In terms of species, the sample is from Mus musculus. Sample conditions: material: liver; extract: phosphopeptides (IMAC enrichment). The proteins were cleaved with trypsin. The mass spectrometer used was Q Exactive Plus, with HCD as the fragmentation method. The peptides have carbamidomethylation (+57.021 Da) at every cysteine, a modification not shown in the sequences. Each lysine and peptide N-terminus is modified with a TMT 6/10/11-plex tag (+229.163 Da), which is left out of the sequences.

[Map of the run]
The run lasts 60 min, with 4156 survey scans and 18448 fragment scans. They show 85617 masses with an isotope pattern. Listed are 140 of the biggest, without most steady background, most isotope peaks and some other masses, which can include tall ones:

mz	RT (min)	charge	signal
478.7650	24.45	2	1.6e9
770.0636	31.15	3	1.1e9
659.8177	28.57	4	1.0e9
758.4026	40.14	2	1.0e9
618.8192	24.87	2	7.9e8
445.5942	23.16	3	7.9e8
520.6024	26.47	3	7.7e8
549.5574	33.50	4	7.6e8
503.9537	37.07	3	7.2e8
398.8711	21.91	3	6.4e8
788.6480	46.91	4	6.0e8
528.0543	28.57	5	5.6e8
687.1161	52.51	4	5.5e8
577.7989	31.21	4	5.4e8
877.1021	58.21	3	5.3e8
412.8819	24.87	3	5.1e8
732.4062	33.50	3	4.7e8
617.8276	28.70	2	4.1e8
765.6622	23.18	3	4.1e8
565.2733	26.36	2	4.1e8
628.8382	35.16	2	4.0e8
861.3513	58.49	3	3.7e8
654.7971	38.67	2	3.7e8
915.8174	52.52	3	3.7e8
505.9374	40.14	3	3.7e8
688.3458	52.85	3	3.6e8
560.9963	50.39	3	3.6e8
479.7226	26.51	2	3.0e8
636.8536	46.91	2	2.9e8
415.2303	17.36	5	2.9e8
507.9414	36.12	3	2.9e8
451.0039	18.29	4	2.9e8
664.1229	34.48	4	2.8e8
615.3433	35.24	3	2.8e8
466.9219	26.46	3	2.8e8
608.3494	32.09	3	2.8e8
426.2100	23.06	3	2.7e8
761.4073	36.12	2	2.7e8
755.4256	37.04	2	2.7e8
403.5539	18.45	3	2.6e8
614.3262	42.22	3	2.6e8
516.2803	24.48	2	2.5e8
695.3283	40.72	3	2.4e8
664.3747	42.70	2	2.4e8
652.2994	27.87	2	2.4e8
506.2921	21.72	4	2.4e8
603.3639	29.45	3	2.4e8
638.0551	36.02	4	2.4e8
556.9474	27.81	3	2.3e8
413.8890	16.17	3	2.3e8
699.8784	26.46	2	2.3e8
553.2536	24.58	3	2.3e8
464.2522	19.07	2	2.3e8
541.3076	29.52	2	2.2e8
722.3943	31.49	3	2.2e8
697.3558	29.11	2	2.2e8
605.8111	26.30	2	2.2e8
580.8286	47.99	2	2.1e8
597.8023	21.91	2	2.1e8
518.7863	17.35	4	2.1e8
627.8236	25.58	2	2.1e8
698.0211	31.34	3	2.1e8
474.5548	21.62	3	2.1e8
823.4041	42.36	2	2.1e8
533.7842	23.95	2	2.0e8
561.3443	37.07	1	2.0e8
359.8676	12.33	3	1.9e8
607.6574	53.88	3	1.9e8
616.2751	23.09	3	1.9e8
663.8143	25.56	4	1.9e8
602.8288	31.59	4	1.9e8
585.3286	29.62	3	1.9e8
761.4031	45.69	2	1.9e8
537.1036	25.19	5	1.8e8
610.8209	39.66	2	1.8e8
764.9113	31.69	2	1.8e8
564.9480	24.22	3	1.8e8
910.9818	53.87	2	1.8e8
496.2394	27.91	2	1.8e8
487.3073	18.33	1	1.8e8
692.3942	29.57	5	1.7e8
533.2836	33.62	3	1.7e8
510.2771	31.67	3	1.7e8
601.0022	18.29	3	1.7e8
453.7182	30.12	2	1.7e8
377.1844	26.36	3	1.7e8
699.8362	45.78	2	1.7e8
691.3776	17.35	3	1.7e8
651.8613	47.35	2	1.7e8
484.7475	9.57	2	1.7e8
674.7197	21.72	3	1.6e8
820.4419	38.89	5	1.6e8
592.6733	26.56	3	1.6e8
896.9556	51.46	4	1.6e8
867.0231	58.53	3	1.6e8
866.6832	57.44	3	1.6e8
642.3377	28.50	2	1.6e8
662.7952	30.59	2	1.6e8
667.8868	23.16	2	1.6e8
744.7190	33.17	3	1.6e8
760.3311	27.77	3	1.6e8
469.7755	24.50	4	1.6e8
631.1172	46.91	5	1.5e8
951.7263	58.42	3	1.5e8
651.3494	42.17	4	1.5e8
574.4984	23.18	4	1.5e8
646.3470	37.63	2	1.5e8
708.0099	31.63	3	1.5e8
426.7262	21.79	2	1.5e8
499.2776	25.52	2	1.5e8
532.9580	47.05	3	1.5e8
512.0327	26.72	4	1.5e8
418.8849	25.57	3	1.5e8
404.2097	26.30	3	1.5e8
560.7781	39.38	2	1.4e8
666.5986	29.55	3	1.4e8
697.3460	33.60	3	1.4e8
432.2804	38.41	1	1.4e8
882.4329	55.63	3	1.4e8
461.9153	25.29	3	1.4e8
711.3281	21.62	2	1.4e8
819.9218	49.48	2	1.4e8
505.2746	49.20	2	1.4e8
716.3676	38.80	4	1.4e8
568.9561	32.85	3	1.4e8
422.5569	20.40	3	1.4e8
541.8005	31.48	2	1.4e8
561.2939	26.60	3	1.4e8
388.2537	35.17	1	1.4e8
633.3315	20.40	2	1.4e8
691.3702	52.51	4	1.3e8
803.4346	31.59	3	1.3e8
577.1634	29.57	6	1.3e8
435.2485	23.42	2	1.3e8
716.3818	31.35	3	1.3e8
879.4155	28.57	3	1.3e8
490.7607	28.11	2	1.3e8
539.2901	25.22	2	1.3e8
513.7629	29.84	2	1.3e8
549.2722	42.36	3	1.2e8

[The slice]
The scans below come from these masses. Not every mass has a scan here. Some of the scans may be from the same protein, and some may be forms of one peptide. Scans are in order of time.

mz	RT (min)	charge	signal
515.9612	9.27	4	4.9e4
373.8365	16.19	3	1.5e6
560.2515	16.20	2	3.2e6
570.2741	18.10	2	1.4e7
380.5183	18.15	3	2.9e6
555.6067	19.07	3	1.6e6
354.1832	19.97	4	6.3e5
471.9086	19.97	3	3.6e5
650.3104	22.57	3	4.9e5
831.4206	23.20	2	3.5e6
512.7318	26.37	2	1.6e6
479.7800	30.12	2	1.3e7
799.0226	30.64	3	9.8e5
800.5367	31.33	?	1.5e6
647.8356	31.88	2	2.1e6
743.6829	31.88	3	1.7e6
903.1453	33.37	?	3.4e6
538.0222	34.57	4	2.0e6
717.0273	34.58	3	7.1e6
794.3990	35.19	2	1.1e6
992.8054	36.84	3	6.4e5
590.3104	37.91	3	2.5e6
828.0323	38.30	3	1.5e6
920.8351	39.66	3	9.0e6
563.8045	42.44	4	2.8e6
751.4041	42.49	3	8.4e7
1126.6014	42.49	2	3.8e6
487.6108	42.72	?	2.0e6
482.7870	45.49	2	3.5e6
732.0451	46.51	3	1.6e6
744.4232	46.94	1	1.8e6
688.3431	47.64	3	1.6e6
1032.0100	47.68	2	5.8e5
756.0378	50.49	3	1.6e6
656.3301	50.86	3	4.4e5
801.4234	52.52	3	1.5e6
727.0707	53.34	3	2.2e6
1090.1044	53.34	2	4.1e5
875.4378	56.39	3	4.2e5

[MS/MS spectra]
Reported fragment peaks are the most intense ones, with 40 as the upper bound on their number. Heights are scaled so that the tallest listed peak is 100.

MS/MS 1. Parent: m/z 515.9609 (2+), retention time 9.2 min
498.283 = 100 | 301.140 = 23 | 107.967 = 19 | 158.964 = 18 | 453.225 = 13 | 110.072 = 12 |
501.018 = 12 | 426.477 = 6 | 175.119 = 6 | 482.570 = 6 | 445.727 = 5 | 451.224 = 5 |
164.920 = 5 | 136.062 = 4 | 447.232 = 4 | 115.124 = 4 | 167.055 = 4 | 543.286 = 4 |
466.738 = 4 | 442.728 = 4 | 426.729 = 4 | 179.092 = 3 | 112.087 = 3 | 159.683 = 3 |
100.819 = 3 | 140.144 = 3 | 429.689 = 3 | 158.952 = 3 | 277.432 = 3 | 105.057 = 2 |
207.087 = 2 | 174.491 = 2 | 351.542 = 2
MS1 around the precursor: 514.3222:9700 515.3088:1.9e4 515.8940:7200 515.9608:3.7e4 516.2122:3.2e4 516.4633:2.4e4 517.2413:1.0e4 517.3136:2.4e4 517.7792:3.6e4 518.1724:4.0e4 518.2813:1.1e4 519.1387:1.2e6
Matched peaks: none
Likeliest peptide: no peptide assigned

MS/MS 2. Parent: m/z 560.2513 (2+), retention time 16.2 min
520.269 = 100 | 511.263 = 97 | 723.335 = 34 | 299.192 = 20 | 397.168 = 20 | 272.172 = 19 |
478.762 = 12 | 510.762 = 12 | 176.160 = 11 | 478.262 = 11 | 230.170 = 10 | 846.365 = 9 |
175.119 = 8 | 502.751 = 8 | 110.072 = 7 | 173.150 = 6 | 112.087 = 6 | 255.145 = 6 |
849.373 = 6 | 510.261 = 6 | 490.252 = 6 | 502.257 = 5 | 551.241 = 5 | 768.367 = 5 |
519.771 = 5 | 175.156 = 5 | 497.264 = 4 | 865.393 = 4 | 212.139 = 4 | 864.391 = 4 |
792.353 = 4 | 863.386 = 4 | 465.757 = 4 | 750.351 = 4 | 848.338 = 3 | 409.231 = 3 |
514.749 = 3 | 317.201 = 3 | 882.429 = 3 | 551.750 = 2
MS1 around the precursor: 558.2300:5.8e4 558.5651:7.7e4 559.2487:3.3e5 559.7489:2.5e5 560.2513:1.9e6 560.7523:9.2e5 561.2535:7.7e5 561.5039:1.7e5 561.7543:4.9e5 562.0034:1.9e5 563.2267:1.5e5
Matched peaks: immonium H (110.07), immonium R-NH3 (112.09), y(1) (175.12), whole tag (230.17), y(2)-NH3 (255.15), y(2) (272.17), b(1) (397.17), y(3) (409.23), precursor-H3PO4++ (511.26), b(3) (551.24), y(6) (723.34), b(5)-H3PO4 (750.35), b(5) (848.34)
Likeliest peptide: S(+79.97)PGCHPR 99%

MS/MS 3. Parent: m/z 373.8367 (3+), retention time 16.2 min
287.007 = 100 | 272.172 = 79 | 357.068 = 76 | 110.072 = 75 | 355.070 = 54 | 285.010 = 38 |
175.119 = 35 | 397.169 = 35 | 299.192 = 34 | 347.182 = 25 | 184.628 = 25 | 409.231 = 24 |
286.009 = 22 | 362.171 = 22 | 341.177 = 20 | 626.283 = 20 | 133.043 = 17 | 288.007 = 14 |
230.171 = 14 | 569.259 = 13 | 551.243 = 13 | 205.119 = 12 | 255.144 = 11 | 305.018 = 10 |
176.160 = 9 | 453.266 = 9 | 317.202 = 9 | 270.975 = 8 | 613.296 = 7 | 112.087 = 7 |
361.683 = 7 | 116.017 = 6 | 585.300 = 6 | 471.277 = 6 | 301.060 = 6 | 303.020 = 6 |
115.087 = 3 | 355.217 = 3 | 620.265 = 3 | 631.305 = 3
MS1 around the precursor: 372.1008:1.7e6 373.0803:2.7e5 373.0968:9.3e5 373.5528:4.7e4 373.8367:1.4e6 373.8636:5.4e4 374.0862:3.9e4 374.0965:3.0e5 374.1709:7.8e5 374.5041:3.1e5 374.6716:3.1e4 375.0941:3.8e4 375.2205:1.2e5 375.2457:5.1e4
Same neutral mass as scan 2, in a different charge state and at about the same time. Recurring here: scan 2's b(1), b(3), y(1), y(2) and y(3).
Matched peaks: immonium H (110.07), immonium R-NH3 (112.09), immonium C(cam) (133.04), y(1) (175.12), y(3)++ (205.12), whole tag (230.17), y(2)-NH3 (255.14), y(2) (272.17), precursor-H3PO4+++ (341.18), y(6)++ (362.17), b(1) (397.17), y(3) (409.23), b(3)-H3PO4 (453.27), b(3) (551.24), y(4) (569.26), b(4)-H3PO4 (613.30), y(5) (626.28)
Likeliest peptide: S(+79.97)PGCHPR 99%

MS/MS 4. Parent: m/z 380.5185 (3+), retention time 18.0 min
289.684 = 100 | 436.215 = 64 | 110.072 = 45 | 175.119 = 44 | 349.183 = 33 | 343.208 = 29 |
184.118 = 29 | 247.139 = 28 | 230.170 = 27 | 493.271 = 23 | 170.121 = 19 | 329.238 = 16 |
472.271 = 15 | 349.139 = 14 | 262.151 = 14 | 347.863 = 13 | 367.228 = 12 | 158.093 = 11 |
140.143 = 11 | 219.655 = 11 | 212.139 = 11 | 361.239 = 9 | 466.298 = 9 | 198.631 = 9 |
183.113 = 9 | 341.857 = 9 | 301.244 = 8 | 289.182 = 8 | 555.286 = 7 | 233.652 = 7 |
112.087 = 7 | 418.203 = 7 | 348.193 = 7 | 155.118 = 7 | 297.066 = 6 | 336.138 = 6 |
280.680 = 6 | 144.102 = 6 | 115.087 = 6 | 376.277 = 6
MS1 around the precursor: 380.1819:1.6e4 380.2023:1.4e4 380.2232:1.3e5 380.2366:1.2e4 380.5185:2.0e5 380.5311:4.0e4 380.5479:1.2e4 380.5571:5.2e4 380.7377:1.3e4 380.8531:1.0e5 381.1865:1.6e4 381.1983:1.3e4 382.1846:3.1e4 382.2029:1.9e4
Matched peaks: immonium H (110.07), immonium R-NH3 (112.09), y(1)-NH3 (158.09), y(1) (175.12), b(1)++ (184.12), whole tag (230.17), b(3)-H3PO4++ (247.14), y(2) (262.15), precursor-H3PO4+++ (347.86), y(3) (349.18), b(1) (367.23), y(4)-H2O (418.20), y(4) (436.22), b(3)-H3PO4 (493.27)
Likeliest peptide: HGS(+79.97)LSSSR 98%

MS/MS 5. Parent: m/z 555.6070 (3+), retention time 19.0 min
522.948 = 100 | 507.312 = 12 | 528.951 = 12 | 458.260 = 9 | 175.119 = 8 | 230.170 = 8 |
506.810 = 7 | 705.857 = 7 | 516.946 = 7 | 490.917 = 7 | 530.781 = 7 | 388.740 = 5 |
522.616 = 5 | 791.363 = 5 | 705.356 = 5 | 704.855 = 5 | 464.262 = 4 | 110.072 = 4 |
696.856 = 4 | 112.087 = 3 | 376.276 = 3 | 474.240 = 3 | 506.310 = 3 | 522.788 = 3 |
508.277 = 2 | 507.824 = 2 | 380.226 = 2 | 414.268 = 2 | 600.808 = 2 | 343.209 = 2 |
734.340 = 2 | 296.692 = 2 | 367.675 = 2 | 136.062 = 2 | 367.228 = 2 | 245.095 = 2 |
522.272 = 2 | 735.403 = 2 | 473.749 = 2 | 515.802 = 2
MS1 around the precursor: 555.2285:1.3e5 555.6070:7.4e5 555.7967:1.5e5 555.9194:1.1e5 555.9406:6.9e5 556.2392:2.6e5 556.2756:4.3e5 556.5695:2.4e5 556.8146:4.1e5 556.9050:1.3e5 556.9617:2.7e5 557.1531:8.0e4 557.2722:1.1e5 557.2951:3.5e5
Matched peaks: immonium H (110.07), immonium R-NH3 (112.09), y(1) (175.12), whole tag (230.17), b(1) (367.23), y(7)++ (367.68), b(5)-H3PO4++ (388.74), y(9)++ (474.24), precursor-H3PO4+++ (522.95), y(10)++ (530.78), y(12)-H3PO4++ (600.81), b(12)-H3PO4++ (696.86), y(7) (734.34), y(8) (791.36)
Likeliest peptide: HGT(+79.97)LRGPSSSSNR 99%

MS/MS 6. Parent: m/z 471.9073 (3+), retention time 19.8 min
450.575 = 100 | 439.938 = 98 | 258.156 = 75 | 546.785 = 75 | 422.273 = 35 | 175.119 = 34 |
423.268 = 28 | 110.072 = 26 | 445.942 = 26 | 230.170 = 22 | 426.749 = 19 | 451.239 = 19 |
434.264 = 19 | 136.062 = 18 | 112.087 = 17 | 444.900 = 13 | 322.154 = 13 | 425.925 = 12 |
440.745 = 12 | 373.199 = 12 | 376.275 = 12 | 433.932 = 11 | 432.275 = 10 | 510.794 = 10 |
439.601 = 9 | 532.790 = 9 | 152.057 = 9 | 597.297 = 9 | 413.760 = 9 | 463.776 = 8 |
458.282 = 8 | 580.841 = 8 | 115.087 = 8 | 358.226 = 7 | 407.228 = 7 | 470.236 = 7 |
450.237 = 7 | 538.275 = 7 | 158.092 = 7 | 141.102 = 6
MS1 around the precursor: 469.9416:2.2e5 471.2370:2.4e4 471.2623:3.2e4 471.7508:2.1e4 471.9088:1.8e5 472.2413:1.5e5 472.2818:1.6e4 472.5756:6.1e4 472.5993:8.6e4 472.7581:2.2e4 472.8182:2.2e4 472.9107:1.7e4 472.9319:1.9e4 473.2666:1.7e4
Matched peaks: immonium H (110.07), immonium R-NH3 (112.09), y(1)-NH3 (158.09), y(1) (175.12), whole tag (230.17), y(2)-CH4SO (258.16), y(2) (322.15), b(5)++ (440.75), precursor-CH4SO+++ (450.58), b(2) (458.28), y(4)-CH4SO (470.24), b(7)-NH3++ (538.28), b(7)++ (546.79)
Likeliest peptide: IDREHPDM(+15.99)R 98%

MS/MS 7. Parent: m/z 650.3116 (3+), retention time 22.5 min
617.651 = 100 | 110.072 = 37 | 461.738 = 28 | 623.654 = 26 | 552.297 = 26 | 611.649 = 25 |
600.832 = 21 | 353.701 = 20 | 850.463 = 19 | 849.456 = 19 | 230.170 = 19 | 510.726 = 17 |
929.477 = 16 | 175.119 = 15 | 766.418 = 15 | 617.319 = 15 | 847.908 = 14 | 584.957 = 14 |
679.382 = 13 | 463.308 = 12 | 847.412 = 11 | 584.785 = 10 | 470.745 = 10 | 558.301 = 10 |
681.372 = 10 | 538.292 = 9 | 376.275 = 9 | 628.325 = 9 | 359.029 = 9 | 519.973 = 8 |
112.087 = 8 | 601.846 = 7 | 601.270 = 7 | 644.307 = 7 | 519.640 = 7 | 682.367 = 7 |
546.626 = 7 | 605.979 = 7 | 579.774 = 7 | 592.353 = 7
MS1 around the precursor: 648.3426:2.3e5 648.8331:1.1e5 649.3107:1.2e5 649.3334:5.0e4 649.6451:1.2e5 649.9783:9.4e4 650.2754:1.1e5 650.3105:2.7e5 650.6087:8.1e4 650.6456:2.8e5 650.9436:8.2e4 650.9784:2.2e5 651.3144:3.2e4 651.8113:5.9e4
Matched peaks: immonium H (110.07), immonium R-NH3 (112.09), whole tag (230.17), b(4)-H3PO4++ (353.70), y(1) (376.28), b(6)-H3PO4++ (461.74), y(2) (463.31), b(6)++ (510.73), y(3) (592.35), precursor-H3PO4+++ (617.65), precursor-H2O+++ (644.31), y(4) (679.38), y(5) (766.42), y(6) (929.48)
Likeliest peptide: HRNS(+79.97)TDYSSESK 95%

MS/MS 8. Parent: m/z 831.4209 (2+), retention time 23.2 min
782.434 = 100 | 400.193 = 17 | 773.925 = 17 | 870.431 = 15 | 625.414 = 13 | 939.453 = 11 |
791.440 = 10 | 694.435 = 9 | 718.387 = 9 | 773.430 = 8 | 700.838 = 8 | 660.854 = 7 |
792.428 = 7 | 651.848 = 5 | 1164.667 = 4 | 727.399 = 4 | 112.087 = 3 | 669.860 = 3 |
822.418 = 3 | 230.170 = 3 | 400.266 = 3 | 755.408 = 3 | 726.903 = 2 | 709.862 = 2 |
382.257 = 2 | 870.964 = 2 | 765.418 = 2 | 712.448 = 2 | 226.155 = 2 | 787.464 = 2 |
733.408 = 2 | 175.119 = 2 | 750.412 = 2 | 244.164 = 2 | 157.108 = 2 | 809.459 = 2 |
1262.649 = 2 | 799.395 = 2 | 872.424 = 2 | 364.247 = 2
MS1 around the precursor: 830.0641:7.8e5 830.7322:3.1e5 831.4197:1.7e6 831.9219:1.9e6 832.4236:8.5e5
Matched peaks: none
Likeliest peptide: no peptide assigned

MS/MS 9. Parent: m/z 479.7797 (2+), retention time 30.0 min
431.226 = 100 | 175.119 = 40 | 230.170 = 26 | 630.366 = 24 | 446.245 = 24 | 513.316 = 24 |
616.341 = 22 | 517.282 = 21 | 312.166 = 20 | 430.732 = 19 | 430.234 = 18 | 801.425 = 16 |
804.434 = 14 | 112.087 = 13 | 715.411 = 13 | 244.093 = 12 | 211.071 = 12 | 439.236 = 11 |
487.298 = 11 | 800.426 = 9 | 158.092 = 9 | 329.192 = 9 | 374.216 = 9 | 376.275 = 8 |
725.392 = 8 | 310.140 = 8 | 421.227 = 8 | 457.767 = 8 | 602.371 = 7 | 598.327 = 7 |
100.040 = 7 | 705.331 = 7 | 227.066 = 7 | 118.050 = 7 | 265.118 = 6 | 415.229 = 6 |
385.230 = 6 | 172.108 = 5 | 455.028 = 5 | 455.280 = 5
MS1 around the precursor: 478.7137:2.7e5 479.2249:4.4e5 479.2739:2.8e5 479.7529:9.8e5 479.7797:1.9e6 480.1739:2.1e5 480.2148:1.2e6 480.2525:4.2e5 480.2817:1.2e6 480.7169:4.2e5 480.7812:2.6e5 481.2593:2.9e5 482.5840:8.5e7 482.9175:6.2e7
Matched peaks: none
Likeliest peptide: unidentified

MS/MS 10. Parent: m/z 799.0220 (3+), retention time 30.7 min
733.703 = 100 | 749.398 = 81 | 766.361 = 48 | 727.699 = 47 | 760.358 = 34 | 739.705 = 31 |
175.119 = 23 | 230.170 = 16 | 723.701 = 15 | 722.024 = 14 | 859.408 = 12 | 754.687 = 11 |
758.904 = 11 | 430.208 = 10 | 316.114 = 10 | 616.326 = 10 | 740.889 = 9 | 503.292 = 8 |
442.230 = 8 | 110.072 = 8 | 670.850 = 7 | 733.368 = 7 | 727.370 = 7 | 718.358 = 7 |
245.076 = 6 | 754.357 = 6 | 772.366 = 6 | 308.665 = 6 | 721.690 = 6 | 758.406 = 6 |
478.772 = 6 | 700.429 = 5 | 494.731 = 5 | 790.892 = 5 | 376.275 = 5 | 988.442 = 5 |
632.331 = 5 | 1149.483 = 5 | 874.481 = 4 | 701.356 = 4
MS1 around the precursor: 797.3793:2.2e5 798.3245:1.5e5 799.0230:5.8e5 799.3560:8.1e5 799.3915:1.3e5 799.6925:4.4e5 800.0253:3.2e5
Matched peaks: y(1) (175.12), whole tag (230.17), b(3)++ (308.67), b(5)++ (430.21), y(9)-H3PO4++ (478.77), b(6)++ (494.73), y(5) (503.29), b(3) (616.33), y(6) (632.33), y(7)-H3PO4 (701.36), precursor-H3PO4+++ (766.36), b(5) (859.41), b(6) (988.44)
Likeliest peptide: RDDQDEVSS(+79.97)VRS(+79.97)EGGTIR 40% / RDDQDEVS(+79.97)SVRS(+79.97)EGGTIR 40% / RDDQDEVS(+79.97)S(+79.97)VRSEGGTIR 10%
The peaks do not settle the modification site.

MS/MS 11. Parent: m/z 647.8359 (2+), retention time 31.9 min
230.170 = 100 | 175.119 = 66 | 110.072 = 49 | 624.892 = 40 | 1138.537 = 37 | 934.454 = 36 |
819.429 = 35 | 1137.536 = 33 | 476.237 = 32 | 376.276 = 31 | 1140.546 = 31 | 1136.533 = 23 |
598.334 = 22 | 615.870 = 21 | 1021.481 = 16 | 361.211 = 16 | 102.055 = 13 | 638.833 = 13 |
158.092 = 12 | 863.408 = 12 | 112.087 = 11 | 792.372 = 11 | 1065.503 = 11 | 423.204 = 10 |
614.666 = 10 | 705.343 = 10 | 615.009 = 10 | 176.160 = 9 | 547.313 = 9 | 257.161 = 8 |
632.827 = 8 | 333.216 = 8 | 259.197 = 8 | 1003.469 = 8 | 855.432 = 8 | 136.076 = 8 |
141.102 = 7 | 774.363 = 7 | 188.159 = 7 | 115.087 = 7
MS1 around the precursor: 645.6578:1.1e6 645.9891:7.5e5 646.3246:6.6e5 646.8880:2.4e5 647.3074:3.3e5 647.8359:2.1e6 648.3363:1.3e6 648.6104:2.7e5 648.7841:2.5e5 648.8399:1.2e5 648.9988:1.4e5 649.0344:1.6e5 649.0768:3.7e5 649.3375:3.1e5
Matched peaks: immonium R-NH3 (112.09), y(1)-NH3 (158.09), y(1) (175.12), whole tag (230.17), y(2)-NH3 (257.16), a(1) (333.22), b(1) (361.21), b(2) (476.24), precursor-H2O++ (638.83), b(5) (705.34), b(6)-H2O (774.36), b(6) (792.37), y(9) (819.43), b(7) (863.41), b(8) (934.45), b(9)-H2O (1003.47), b(9) (1021.48)
Likeliest peptide: MDASASAASVR 99%

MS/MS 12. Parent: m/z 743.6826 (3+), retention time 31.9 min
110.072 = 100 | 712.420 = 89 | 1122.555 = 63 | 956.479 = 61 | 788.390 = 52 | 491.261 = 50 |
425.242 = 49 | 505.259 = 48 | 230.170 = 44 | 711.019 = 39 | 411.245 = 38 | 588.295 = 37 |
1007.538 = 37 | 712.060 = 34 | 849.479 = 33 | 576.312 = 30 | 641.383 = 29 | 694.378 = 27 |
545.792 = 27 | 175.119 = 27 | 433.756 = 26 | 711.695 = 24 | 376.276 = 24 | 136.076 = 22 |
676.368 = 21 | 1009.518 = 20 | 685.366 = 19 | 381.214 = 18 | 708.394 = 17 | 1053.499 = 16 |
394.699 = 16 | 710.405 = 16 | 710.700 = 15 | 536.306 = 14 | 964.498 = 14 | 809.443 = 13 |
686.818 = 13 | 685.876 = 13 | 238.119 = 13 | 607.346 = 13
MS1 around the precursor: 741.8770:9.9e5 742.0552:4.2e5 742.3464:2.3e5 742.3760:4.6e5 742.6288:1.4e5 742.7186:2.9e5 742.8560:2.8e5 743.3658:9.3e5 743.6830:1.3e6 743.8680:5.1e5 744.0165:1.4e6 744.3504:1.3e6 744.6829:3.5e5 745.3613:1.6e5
Matched peaks: immonium H (110.07), y(1) (175.12), whole tag (230.17), y(7)++ (394.70), b(6)++ (425.24), b(7)++ (505.26), y(5) (576.31), b(9)-H3PO4++ (588.30), b(4) (641.38), precursor-H3PO4+++ (711.02), b(5) (712.42), y(7) (788.39), b(6) (849.48), y(9) (956.48), b(7) (1009.52), y(11)-H3PO4 (1122.56)
Likeliest peptide: PVSQAHCPS(+79.97)PAPDNSSLR 90%

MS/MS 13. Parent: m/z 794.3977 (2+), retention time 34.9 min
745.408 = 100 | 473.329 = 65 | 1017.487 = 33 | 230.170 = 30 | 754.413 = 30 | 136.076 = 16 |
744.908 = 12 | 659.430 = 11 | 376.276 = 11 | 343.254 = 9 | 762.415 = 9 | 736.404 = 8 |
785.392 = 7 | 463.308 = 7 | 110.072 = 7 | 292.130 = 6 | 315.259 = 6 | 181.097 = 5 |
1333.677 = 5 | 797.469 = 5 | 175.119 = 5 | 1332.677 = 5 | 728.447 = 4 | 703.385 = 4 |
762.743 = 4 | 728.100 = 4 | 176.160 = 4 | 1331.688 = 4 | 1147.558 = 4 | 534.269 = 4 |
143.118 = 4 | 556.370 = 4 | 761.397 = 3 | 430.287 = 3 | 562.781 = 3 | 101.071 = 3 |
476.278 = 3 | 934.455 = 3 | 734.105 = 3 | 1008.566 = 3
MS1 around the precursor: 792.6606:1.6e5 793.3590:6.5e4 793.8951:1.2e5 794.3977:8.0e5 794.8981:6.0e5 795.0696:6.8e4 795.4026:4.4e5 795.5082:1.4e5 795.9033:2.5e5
Matched peaks: whole tag (230.17), a(1) (315.26), b(1) (343.25), y(1) (376.28), b(2) (430.29), y(2) (473.33), y(3)-H3PO4 (556.37), b(5) (703.39), precursor-H3PO4++ (745.41), precursor-H2O++ (785.39), b(7) (934.46), b(8)-H3PO4 (1017.49), y(9)-H3PO4 (1147.56)
Likeliest peptide: ISGSECAT(+79.97)PK 99%

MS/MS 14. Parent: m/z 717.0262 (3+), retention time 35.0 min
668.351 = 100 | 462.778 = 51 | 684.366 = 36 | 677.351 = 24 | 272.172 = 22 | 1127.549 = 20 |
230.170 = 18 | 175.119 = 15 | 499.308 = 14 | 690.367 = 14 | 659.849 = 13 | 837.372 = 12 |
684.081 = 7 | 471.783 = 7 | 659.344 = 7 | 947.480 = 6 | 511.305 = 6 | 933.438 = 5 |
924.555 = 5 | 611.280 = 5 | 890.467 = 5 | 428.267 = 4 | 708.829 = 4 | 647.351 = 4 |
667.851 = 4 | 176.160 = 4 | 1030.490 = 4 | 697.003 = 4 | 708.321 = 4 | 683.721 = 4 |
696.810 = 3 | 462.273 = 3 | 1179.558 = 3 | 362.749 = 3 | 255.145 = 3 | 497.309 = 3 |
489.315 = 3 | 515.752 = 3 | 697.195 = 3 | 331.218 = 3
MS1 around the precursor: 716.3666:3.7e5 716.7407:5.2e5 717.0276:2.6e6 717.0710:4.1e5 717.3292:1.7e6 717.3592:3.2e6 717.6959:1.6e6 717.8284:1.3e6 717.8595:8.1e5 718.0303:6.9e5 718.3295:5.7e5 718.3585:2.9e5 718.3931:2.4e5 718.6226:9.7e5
Matched peaks: y(1) (175.12), whole tag (230.17), y(2)-NH3 (255.15), y(2) (272.17), b(2)++ (362.75), b(3)++ (428.27), b(4)-H3PO4++ (462.78), b(5)-H3PO4++ (511.31), y(9)++ (515.75), precursor-H3PO4+++ (684.37), b(12)-H3PO4++ (890.47), b(4)-H3PO4 (924.56), y(8) (933.44), y(9) (1030.49), y(10) (1127.55)
Likeliest peptide: HKMS(+79.97)PPPSSFNEPR 99%

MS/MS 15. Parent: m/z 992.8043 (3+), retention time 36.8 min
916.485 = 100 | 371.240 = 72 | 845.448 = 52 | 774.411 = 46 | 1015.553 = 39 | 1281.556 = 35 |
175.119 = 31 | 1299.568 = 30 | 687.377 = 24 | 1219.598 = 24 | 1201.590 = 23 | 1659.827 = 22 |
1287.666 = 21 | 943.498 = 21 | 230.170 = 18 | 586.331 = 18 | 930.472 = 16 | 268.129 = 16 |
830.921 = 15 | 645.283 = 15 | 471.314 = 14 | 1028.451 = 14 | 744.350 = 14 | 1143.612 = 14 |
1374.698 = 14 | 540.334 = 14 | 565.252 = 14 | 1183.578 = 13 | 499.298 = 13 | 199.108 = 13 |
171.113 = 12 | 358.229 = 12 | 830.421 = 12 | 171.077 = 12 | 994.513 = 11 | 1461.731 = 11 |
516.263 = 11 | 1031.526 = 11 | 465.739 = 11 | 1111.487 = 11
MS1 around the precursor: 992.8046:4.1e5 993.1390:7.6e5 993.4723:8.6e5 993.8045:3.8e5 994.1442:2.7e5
Matched peaks: int. VA (171.11), y(1) (175.12), int. TP (199.11), whole tag (230.17), b(1) (358.23), y(3) (371.24), b(2) (471.31), y(4) (499.30), b(3)-H3PO4 (540.33), y(5) (586.33), y(6) (687.38), y(7) (774.41), y(17)++ (830.42), y(17)++ iso1 (830.92), y(8) (845.45), y(9) (916.49), b(7)-H3PO4 (930.47), y(10) (1015.55), b(7) (1028.45), b(8)-H3PO4 (1031.53), b(8)-H2O (1111.49), y(11) (1143.61), b(10)-H3PO4 (1219.60), y(13) (1287.67), b(10)-H2O (1299.57), y(14) (1374.70), y(15) (1461.73), y(17) (1659.83)
Likeliest peptide: QLS(+79.97)TSSDTSTPTSSGSQVAASTSQPVR 80% / QLSTS(+79.97)SDTSTPTSSGSQVAASTSQPVR 10% / QLST(+79.97)SSDTSTPTSSGSQVAASTSQPVR 5%
The peaks do not settle the modification site.

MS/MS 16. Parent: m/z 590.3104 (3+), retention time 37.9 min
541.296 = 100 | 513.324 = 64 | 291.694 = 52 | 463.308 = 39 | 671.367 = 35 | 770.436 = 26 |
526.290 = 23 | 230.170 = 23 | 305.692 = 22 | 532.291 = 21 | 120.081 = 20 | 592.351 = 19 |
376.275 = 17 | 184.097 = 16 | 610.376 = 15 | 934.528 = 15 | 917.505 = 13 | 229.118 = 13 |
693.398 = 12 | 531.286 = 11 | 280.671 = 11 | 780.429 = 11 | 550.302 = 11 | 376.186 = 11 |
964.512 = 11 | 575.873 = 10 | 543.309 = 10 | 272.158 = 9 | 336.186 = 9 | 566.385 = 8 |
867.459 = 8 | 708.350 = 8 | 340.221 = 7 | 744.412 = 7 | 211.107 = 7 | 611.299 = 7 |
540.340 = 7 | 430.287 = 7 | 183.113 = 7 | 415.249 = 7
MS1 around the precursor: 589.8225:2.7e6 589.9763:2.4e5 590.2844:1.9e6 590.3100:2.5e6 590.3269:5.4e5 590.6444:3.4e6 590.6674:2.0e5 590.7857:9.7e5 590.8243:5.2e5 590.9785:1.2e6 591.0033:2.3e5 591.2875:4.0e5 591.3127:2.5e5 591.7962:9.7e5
Matched peaks: whole tag (230.17), y(1) (376.28), b(2) (430.29), y(2) (463.31), b(3)-H3PO4 (513.32), y(8)++ (531.29), y(3) (592.35), b(4)-H3PO4 (610.38), b(3) (611.30), y(4) (693.40), b(4) (708.35), y(5) (780.43), y(6) (867.46), y(7) (964.51)
Likeliest peptide: SLT(+79.97)PPPSSTESK 98%

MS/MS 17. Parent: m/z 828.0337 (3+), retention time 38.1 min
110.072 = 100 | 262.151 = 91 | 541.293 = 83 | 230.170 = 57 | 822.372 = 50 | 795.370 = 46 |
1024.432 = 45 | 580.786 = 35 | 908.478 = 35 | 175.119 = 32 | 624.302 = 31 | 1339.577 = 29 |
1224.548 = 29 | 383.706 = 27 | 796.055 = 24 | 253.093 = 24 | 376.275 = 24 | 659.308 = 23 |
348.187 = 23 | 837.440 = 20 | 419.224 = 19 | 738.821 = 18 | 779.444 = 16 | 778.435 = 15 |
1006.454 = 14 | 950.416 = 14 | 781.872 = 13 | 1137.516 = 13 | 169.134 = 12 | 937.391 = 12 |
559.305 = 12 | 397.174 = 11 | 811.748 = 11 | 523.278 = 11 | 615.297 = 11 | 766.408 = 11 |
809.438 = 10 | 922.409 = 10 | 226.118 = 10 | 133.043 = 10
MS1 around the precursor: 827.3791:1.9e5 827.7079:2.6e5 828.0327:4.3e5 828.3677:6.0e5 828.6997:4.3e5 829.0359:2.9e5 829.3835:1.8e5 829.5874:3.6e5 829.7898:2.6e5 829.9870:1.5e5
Matched peaks: immonium H (110.07), y(1) (175.12), int. PQ (226.12), whole tag (230.17), int. HD (253.09), y(2) (262.15), b(4)-H3PO4 (541.29), b(11)-H3PO4++ (580.79), b(12)-H3PO4++ (624.30), y(6) (659.31), y(13)++ (738.82), b(7)-H3PO4 (766.41), b(15)-H3PO4++ (781.87), precursor-H3PO4+++ (795.37), y(7) (822.37), b(8)-H3PO4 (837.44), b(9)-H3PO4 (908.48), y(18)++ (922.41), y(8) (937.39), b(9) (1006.45), y(9) (1024.43), y(10) (1137.52), y(11) (1224.55), y(12) (1339.58)
Likeliest peptide: GNAS(+79.97)PGAAAHDSISDYGPQDSR 99%

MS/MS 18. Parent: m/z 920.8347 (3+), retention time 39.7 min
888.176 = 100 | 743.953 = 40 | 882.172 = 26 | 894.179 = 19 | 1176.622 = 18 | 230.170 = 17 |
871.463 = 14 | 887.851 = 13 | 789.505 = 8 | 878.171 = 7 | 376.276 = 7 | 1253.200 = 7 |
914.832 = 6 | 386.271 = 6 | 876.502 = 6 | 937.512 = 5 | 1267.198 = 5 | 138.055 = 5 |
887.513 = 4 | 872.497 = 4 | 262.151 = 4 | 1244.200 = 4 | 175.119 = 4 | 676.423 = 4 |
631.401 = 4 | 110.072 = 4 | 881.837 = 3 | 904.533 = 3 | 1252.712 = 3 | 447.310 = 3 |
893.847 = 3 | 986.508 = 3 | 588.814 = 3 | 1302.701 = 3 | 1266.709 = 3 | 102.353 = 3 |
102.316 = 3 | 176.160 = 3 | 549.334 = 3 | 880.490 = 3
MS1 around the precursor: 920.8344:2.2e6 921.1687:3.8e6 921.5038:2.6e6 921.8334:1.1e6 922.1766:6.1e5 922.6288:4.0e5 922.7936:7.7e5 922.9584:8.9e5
Matched peaks: whole tag (230.17), y(1) (376.28), b(1) (386.27), y(2) (447.31), b(2) (549.33), b(9)-H3PO4++ (588.81), y(7)++ (631.40), y(4) (676.42), y(9)++ (743.95), y(5) (789.51), y(6)-NH3 (887.51), precursor-H3PO4+++ (888.18), y(6) (904.53), precursor-H2O+++ (914.83), b(13)-H3PO4++ (937.51), b(13)++ (986.51), b(9)-H3PO4 (1176.62)
Likeliest peptide: RYPSSISSS(+79.97)PQKDLTQAK 75% / RYPS(+79.97)SISSSPQKDLTQAK 10% / RYPSS(+79.97)ISSSPQKDLTQAK 5% / RYPSSIS(+79.97)SSPQKDLTQAK 5%
The peaks do not settle the modification site.

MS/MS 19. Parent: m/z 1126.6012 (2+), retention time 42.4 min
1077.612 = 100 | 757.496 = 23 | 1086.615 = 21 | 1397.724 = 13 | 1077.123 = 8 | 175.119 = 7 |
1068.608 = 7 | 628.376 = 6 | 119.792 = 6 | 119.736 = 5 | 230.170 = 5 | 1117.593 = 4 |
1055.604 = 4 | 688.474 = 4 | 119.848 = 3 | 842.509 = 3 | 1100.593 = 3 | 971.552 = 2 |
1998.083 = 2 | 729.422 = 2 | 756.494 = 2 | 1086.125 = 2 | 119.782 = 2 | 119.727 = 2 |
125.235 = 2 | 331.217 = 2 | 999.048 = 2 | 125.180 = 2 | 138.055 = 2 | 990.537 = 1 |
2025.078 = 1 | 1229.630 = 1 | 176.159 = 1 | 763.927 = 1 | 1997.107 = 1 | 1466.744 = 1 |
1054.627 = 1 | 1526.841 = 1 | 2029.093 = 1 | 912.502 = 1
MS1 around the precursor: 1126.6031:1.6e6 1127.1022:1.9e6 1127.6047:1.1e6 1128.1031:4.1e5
Matched peaks: y(1) (175.12), whole tag (230.17), b(1) (331.22), y(6) (628.38), b(2) (688.47), y(7) (729.42), b(3)-H3PO4 (757.50), b(10)-H3PO4++ (763.93), y(8) (842.51), y(15)-H3PO4++ (912.50), y(9) (971.55), b(6)-H3PO4 (1054.63), precursor-H3PO4++ (1077.61), y(10) (1100.59), precursor-H2O++ (1117.59), y(11) (1229.63), y(13) (1397.72), y(14)-H3PO4 (1466.74), b(10)-H3PO4 (1526.84)
Likeliest peptide: TKS(+79.97)PAEEELTPSAVVR 99%

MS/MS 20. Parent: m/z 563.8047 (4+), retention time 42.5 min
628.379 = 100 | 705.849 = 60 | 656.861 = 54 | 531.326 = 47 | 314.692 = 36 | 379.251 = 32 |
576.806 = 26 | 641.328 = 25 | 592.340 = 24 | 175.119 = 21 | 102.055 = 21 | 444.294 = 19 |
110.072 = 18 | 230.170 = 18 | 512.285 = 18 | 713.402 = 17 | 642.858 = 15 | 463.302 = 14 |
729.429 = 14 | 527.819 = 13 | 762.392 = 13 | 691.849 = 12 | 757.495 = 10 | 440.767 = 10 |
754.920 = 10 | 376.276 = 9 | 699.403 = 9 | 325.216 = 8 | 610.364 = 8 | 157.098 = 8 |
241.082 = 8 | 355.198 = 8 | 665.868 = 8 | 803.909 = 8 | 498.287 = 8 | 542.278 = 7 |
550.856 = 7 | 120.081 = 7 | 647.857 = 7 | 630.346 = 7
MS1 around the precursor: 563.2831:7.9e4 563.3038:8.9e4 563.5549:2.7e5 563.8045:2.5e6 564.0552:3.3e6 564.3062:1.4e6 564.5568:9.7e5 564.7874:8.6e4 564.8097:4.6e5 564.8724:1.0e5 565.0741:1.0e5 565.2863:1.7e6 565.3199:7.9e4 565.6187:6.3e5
Same neutral mass as scan 19, in a different charge state and at about the same time. Shared peaks include that scan's y(1), y(6) and y(7).
Matched peaks: immonium E (102.06), y(1) (175.12), whole tag (230.17), y(6)++ (314.69), int. PSAV (355.20), b(3)-H3PO4++ (379.25), y(4) (444.29), b(5)-H3PO4++ (463.30), b(5)++ (512.29), b(6)-H3PO4++ (527.82), y(5) (531.33), b(6)++ (576.81), b(7)-H3PO4++ (592.34), y(6)-H2O (610.36), y(6) (628.38), b(7)++ (641.33), b(8)-H3PO4++ (656.86), b(8)++ (705.85), b(9)-H3PO4++ (713.40), y(7) (729.43), b(3)-H3PO4 (757.50), b(9)++ (762.39), b(10)-H2O++ (803.91)
Likeliest peptide: TKS(+79.97)PAEEELTPSAVVR 60% / T(+79.97)KSPAEEELTPSAVVR 35%
The peaks do not settle the modification site.

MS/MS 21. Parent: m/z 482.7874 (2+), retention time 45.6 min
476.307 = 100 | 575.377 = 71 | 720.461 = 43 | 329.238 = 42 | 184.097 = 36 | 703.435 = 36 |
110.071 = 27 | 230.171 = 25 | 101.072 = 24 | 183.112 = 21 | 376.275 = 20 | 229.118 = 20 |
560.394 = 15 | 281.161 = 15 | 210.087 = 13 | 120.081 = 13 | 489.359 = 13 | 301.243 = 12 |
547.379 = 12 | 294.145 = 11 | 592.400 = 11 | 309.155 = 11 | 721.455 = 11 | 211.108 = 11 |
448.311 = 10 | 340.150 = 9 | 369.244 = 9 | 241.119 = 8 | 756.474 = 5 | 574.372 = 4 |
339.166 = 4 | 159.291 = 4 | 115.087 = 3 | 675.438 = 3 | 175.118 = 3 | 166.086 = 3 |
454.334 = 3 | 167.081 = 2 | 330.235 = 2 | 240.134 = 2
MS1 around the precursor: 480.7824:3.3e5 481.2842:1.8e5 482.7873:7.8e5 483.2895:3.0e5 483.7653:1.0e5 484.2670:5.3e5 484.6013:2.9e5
Matched peaks: none
Likeliest peptide: not identified

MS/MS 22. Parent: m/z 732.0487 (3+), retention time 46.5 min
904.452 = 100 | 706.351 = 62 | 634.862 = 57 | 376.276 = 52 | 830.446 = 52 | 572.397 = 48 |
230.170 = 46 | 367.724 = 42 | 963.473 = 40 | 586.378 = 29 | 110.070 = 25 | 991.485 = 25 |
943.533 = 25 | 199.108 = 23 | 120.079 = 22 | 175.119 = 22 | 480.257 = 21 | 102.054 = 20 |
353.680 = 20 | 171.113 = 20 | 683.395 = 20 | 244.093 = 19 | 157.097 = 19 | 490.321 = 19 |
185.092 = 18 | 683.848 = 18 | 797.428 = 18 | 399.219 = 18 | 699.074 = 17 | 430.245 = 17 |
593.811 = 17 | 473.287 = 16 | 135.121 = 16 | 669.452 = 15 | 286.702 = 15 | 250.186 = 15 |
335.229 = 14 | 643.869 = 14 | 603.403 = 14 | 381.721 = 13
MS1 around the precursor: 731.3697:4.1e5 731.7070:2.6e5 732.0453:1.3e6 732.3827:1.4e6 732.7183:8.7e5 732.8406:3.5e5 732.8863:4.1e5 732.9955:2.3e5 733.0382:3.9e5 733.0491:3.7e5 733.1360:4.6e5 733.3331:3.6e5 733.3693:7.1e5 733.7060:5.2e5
Matched peaks: none
Likeliest peptide: not identified

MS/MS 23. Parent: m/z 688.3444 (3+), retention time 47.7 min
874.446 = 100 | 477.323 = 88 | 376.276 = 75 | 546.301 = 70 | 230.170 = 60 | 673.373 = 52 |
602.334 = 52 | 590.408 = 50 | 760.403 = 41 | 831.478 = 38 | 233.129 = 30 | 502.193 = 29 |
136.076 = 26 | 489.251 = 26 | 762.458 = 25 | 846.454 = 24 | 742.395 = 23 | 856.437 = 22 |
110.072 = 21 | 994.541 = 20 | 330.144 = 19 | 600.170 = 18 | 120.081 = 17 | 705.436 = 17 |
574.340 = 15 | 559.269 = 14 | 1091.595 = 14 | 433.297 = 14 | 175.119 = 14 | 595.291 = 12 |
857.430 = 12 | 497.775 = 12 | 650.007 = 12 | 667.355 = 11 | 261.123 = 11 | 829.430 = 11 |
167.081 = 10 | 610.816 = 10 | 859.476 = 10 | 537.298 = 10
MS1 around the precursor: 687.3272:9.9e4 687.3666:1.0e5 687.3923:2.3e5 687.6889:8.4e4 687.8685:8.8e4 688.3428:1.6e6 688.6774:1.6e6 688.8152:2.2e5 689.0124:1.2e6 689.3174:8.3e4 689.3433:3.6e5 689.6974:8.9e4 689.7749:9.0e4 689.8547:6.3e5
Matched peaks: immonium Y (136.08), whole tag (230.17), int. PY-CO (233.13), int. PY (261.12), y(1) (376.28), y(2) (477.32), b(3) (489.25), y(7)-H3PO4++ (497.78), y(8)-H3PO4++ (546.30), a(4) (574.34), y(3) (590.41), y(8)++ (595.29), int. PYS(+79.97)GD (600.17), b(4) (602.33), b(5) (673.37), y(4) (705.44), b(6)-H2O (742.40), b(6) (760.40), y(5) (762.46), y(6)-H3PO4 (831.48), a(7) (846.45), b(7)-H2O (856.44), b(7) (874.45), y(7)-H3PO4 (994.54), y(8)-H3PO4 (1091.60)
Likeliest peptide: DGSLASNPYS(+79.97)GDLTK 99%

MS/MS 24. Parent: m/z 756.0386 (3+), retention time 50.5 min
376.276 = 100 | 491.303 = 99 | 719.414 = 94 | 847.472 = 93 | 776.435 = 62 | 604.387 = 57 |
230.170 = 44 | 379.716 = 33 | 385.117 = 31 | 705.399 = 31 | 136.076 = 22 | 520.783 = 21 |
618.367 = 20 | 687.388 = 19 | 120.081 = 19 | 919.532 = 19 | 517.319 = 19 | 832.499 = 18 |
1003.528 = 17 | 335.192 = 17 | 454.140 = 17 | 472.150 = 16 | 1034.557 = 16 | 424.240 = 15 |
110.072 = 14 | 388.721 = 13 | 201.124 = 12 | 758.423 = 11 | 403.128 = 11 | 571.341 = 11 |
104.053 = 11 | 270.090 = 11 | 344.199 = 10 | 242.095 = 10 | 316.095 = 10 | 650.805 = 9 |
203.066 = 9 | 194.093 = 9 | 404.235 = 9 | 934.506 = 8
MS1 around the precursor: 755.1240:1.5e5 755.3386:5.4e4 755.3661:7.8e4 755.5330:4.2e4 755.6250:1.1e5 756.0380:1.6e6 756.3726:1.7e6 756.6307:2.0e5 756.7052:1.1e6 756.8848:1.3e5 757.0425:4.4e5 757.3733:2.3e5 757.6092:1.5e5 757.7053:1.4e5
Matched peaks: immonium M (104.05), int. SI (201.12), int. DS (203.07), whole tag (230.17), y(1) (376.28), b(2) (404.24), y(2) (491.30), b(3) (517.32), y(3) (604.39), b(4) (618.37), b(5)-H2O (687.39), b(5) (705.40), y(4) (719.41), b(6)-H2O (758.42), b(6) (776.44), y(5) (832.50), b(7) (847.47), y(6) (919.53), b(8) (934.51), b(9)-H3PO4 (1003.53), y(7) (1034.56)
Likeliest peptide: SSITSAASS(+79.97)MDSLDIDK 95%

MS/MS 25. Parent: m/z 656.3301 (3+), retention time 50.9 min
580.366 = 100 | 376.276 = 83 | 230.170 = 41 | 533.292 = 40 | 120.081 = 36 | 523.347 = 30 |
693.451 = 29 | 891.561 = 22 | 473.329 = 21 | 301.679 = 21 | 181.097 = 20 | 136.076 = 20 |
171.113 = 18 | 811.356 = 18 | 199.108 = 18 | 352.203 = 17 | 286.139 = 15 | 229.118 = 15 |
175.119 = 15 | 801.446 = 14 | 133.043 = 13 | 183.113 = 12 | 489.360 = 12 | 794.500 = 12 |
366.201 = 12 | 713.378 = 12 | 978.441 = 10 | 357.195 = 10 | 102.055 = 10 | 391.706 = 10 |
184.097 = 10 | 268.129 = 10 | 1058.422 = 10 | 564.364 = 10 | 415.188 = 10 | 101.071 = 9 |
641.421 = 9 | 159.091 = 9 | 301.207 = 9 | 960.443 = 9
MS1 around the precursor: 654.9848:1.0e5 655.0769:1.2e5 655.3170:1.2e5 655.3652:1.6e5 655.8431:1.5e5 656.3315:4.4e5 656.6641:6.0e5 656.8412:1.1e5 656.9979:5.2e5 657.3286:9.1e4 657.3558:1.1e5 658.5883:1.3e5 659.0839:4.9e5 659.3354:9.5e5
Matched peaks: immonium F (120.08), immonium C(cam) (133.04), immonium Y (136.08), int. LG (171.11), int. PT-H2O (181.10), int. PT (199.11), whole tag (230.17), int. SPT-H2O (268.13), int. SPT (286.14), b(1) (301.21), y(1) (376.28), y(2) (523.35), b(3)-H3PO4 (533.29), y(3) (580.37), y(4) (693.45), y(5) (794.50), b(5)-H2O (811.36), b(7)-H2O (1058.42)
Likeliest peptide: AYS(+79.97)PTCSPTLGFK 99%

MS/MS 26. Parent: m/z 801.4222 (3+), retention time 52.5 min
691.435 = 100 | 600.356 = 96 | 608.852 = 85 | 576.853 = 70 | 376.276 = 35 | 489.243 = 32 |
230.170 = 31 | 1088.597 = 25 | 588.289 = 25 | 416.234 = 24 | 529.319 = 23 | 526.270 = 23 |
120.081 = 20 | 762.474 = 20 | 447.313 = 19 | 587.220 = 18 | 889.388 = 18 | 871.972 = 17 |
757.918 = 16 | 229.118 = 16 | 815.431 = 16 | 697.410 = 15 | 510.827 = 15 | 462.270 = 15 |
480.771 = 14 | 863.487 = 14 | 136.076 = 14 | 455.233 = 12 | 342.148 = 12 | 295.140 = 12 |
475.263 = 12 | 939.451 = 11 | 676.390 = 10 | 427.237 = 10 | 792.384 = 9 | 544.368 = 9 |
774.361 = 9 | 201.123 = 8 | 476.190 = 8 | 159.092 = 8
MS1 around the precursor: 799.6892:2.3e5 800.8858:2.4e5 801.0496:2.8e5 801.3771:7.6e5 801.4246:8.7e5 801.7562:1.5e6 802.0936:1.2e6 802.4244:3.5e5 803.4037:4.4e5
Matched peaks: immonium F (120.08), int. DL-CO (201.12), int. DL (229.12), whole tag (230.17), int. PPM(+15.99) (342.15), y(1) (376.28), b(2) (416.23), y(2) (447.31), int. PPM(+15.99)L (455.23), int. PPM(+15.99)LA (526.27), b(3) (529.32), y(9)-CH4SO++ (576.85), int. PPS(+79.97)PQ (587.22), b(4) (600.36), y(9)++ (608.85), y(4) (691.44), b(5) (697.41), y(5) (762.47), b(7)-H3PO4 (863.49), b(9)-H3PO4 (1088.60)
Likeliest peptide: ADLAPPS(+79.97)PQPPM(+15.99)LAPFAK 99%

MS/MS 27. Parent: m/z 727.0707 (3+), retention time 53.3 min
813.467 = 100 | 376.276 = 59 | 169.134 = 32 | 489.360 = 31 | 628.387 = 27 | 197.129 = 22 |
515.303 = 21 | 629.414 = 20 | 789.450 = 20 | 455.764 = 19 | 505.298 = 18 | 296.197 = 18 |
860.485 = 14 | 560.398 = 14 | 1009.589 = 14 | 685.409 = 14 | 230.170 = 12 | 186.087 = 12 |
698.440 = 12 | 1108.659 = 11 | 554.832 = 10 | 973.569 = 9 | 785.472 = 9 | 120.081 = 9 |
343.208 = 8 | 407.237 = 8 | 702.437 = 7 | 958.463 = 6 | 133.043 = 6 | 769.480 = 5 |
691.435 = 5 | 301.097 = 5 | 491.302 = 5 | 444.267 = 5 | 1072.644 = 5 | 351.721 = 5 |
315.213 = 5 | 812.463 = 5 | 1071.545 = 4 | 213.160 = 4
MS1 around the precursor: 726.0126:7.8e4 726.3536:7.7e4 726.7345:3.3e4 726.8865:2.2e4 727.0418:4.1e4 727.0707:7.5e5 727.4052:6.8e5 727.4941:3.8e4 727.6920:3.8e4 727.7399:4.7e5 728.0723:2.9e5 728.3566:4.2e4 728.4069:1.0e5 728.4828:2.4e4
Matched peaks: immonium C(cam) (133.04), int. PV-CO (169.13), int. GQ (186.09), int. PV (197.13), int. VL (213.16), whole tag (230.17), int. PVV (296.20), y(4)-H3PO4++ (315.21), y(1) (376.28), b(2) (444.27), y(2) (489.36), b(3) (515.30), y(3) (560.40), b(4) (628.39), y(4)-H3PO4 (629.41), b(5) (685.41), a(6) (785.47), y(5)-H3PO4 (789.45), b(6) (813.47), y(6)-H3PO4 (860.49), y(6) (958.46), y(7)-H3PO4 (973.57), b(8) (1009.59), y(7) (1071.55), y(8)-H3PO4 (1072.64), b(9) (1108.66)
Likeliest peptide: DVALGQPVVLACS(+79.97)ALK 99%

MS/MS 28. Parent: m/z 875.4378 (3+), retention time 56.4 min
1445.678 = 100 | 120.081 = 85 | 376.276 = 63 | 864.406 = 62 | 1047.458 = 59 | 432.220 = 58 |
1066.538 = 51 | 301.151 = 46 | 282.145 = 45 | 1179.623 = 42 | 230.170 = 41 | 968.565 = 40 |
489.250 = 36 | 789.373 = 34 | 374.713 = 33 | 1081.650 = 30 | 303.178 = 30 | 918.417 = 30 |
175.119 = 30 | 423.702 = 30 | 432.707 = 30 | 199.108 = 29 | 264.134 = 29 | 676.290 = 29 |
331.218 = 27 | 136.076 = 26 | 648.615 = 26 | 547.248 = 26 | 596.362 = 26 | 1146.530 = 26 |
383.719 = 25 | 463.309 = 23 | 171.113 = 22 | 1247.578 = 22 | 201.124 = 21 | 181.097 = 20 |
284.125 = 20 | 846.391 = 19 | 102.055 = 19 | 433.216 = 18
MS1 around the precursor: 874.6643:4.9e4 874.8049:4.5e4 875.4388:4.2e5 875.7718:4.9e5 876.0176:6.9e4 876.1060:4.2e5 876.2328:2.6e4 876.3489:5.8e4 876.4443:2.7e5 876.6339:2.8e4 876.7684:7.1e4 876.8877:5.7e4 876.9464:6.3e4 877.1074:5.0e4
Matched peaks: immonium E (102.06), int. PT-CO (171.11), y(1) (175.12), int. PT-H2O (181.10), int. PT (199.11), int. VT (201.12), whole tag (230.17), y(3) (303.18), b(1) (331.22), y(4) (432.22), y(5) (547.25), b(4)-H3PO4 (596.36), y(6) (676.29), y(7) (789.37), b(6)-H2O (864.41), y(8) (918.42), b(8)-H3PO4 (968.57), y(9) (1047.46), b(8) (1066.54), b(9)-H3PO4 (1081.65), y(10) (1146.53), b(9) (1179.62), y(11) (1247.58), y(13) (1445.68)
Likeliest peptide: TPS(+79.97)VTSLALPTTVEELEDEGAR 75% / TPSVT(+79.97)SLALPTTVEELEDEGAR 15% / TPSVTS(+79.97)LALPTTVEELEDEGAR 5%
The peaks do not settle the modification site.

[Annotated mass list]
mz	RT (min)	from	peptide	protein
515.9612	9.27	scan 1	not assigned	-
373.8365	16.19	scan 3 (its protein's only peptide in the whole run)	S(+79.97)PGCHPR	Znf768 (rests on one peptide)
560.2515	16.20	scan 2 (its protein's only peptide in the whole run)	S(+79.97)PGCHPR	Znf768 (rests on one peptide)
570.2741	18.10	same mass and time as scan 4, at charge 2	HGS(+79.97)LSSSR	Raph1
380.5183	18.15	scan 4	HGS(+79.97)LSSSR	Raph1
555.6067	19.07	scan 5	HGT(+79.97)LRGPSSSSNR	Raph1
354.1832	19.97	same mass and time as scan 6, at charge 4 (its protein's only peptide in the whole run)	IDREHPDM(+15.99)R	Scrn3 (rests on one peptide)
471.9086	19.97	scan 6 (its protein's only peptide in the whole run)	IDREHPDM(+15.99)R	Scrn3 (rests on one peptide)
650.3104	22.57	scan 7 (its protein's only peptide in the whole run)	HRNS(+79.97)TDYSSESK	Tle4 (rests on one peptide)
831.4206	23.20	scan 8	not assigned	-
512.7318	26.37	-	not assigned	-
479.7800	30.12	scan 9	not assigned	-
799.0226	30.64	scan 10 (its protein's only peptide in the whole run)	RDDQDEVSS(+79.97)VRS(+79.97)EGGTIR (site uncertain)	Larp1b (rests on one peptide)
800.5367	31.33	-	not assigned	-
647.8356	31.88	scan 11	MDASASAASVR	Akr7a2
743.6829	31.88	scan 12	PVSQAHCPS(+79.97)PAPDNSSLR	Ahdc1
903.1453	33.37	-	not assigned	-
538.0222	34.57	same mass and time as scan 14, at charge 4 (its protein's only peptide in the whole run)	HKMS(+79.97)PPPSSFNEPR	Raver1 (rests on one peptide)
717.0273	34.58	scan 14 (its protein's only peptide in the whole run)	HKMS(+79.97)PPPSSFNEPR	Raver1 (rests on one peptide)
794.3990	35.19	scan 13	ISGSECAT(+79.97)PK	Taf3
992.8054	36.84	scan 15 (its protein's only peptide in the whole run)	QLS(+79.97)TSSDTSTPTSSGSQVAASTSQPVR (site uncertain)	Kansl1 (rests on one peptide)
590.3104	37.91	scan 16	SLT(+79.97)PPPSSTESK	Tcf20
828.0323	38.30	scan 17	GNAS(+79.97)PGAAAHDSISDYGPQDSR	Tcf20
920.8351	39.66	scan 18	RYPSSISSS(+79.97)PQKDLTQAK (site uncertain)	Ubap2l
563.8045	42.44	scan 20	TKS(+79.97)PAEEELTPSAVVR (site uncertain)	Plekha6
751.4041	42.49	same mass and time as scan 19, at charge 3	TKS(+79.97)PAEEELTPSAVVR	Plekha6
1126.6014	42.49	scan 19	TKS(+79.97)PAEEELTPSAVVR	Plekha6
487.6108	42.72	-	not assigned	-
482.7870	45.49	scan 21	not assigned	-
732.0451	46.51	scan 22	not assigned	-
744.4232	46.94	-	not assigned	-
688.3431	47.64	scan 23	DGSLASNPYS(+79.97)GDLTK	Ubap2l
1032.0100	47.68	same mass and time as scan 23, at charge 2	DGSLASNPYS(+79.97)GDLTK	Ubap2l
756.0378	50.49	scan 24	SSITSAASS(+79.97)MDSLDIDK	Raph1
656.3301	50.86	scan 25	AYS(+79.97)PTCSPTLGFK	Ahdc1
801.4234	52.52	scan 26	ADLAPPS(+79.97)PQPPM(+15.99)LAPFAK	Taf3
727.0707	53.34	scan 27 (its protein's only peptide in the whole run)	DVALGQPVVLACS(+79.97)ALK	Idnk (rests on one peptide)
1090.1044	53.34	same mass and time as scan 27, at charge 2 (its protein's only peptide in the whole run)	DVALGQPVVLACS(+79.97)ALK	Idnk (rests on one peptide)
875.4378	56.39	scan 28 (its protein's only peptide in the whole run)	TPS(+79.97)VTSLALPTTVEELEDEGAR (site uncertain)	Utp14a (rests on one peptide)

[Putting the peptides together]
- Scans 4, 5 and 24: 3 peptides of Ras association (RalGDS/AF-6) and pleckstrin homology domains 1 (Raph1, F2Z3U3). These scans cover residues 130-142, 210-226 and 1196-1203 of its 1266 residues.
- Scans 12 and 25: 2 peptides of Transcription factor Gibbin (Ahdc1, Q6PAL7). These scans cover residues 91-108 and 1390-1402 of its 1594 residues.
- Scans 13 and 26: 2 peptides of Transcription initiation factor TFIID subunit 3 (Taf3, Q5HZG4). These scans cover residues 237-254 and 427-436 of its 932 residues.
- Scans 16 and 17: 2 peptides of Transcription factor 20 (Tcf20, Q9EPQ8). These scans cover residues 991-1012 and 1697-1708 of its 1987 residues.
- Scans 18 and 23: 2 peptides of Ubiquitin-associated protein 2-like (Ubap2l, Q80X50). These scans cover residues 621-638 and 870-884 of its 1107 residues.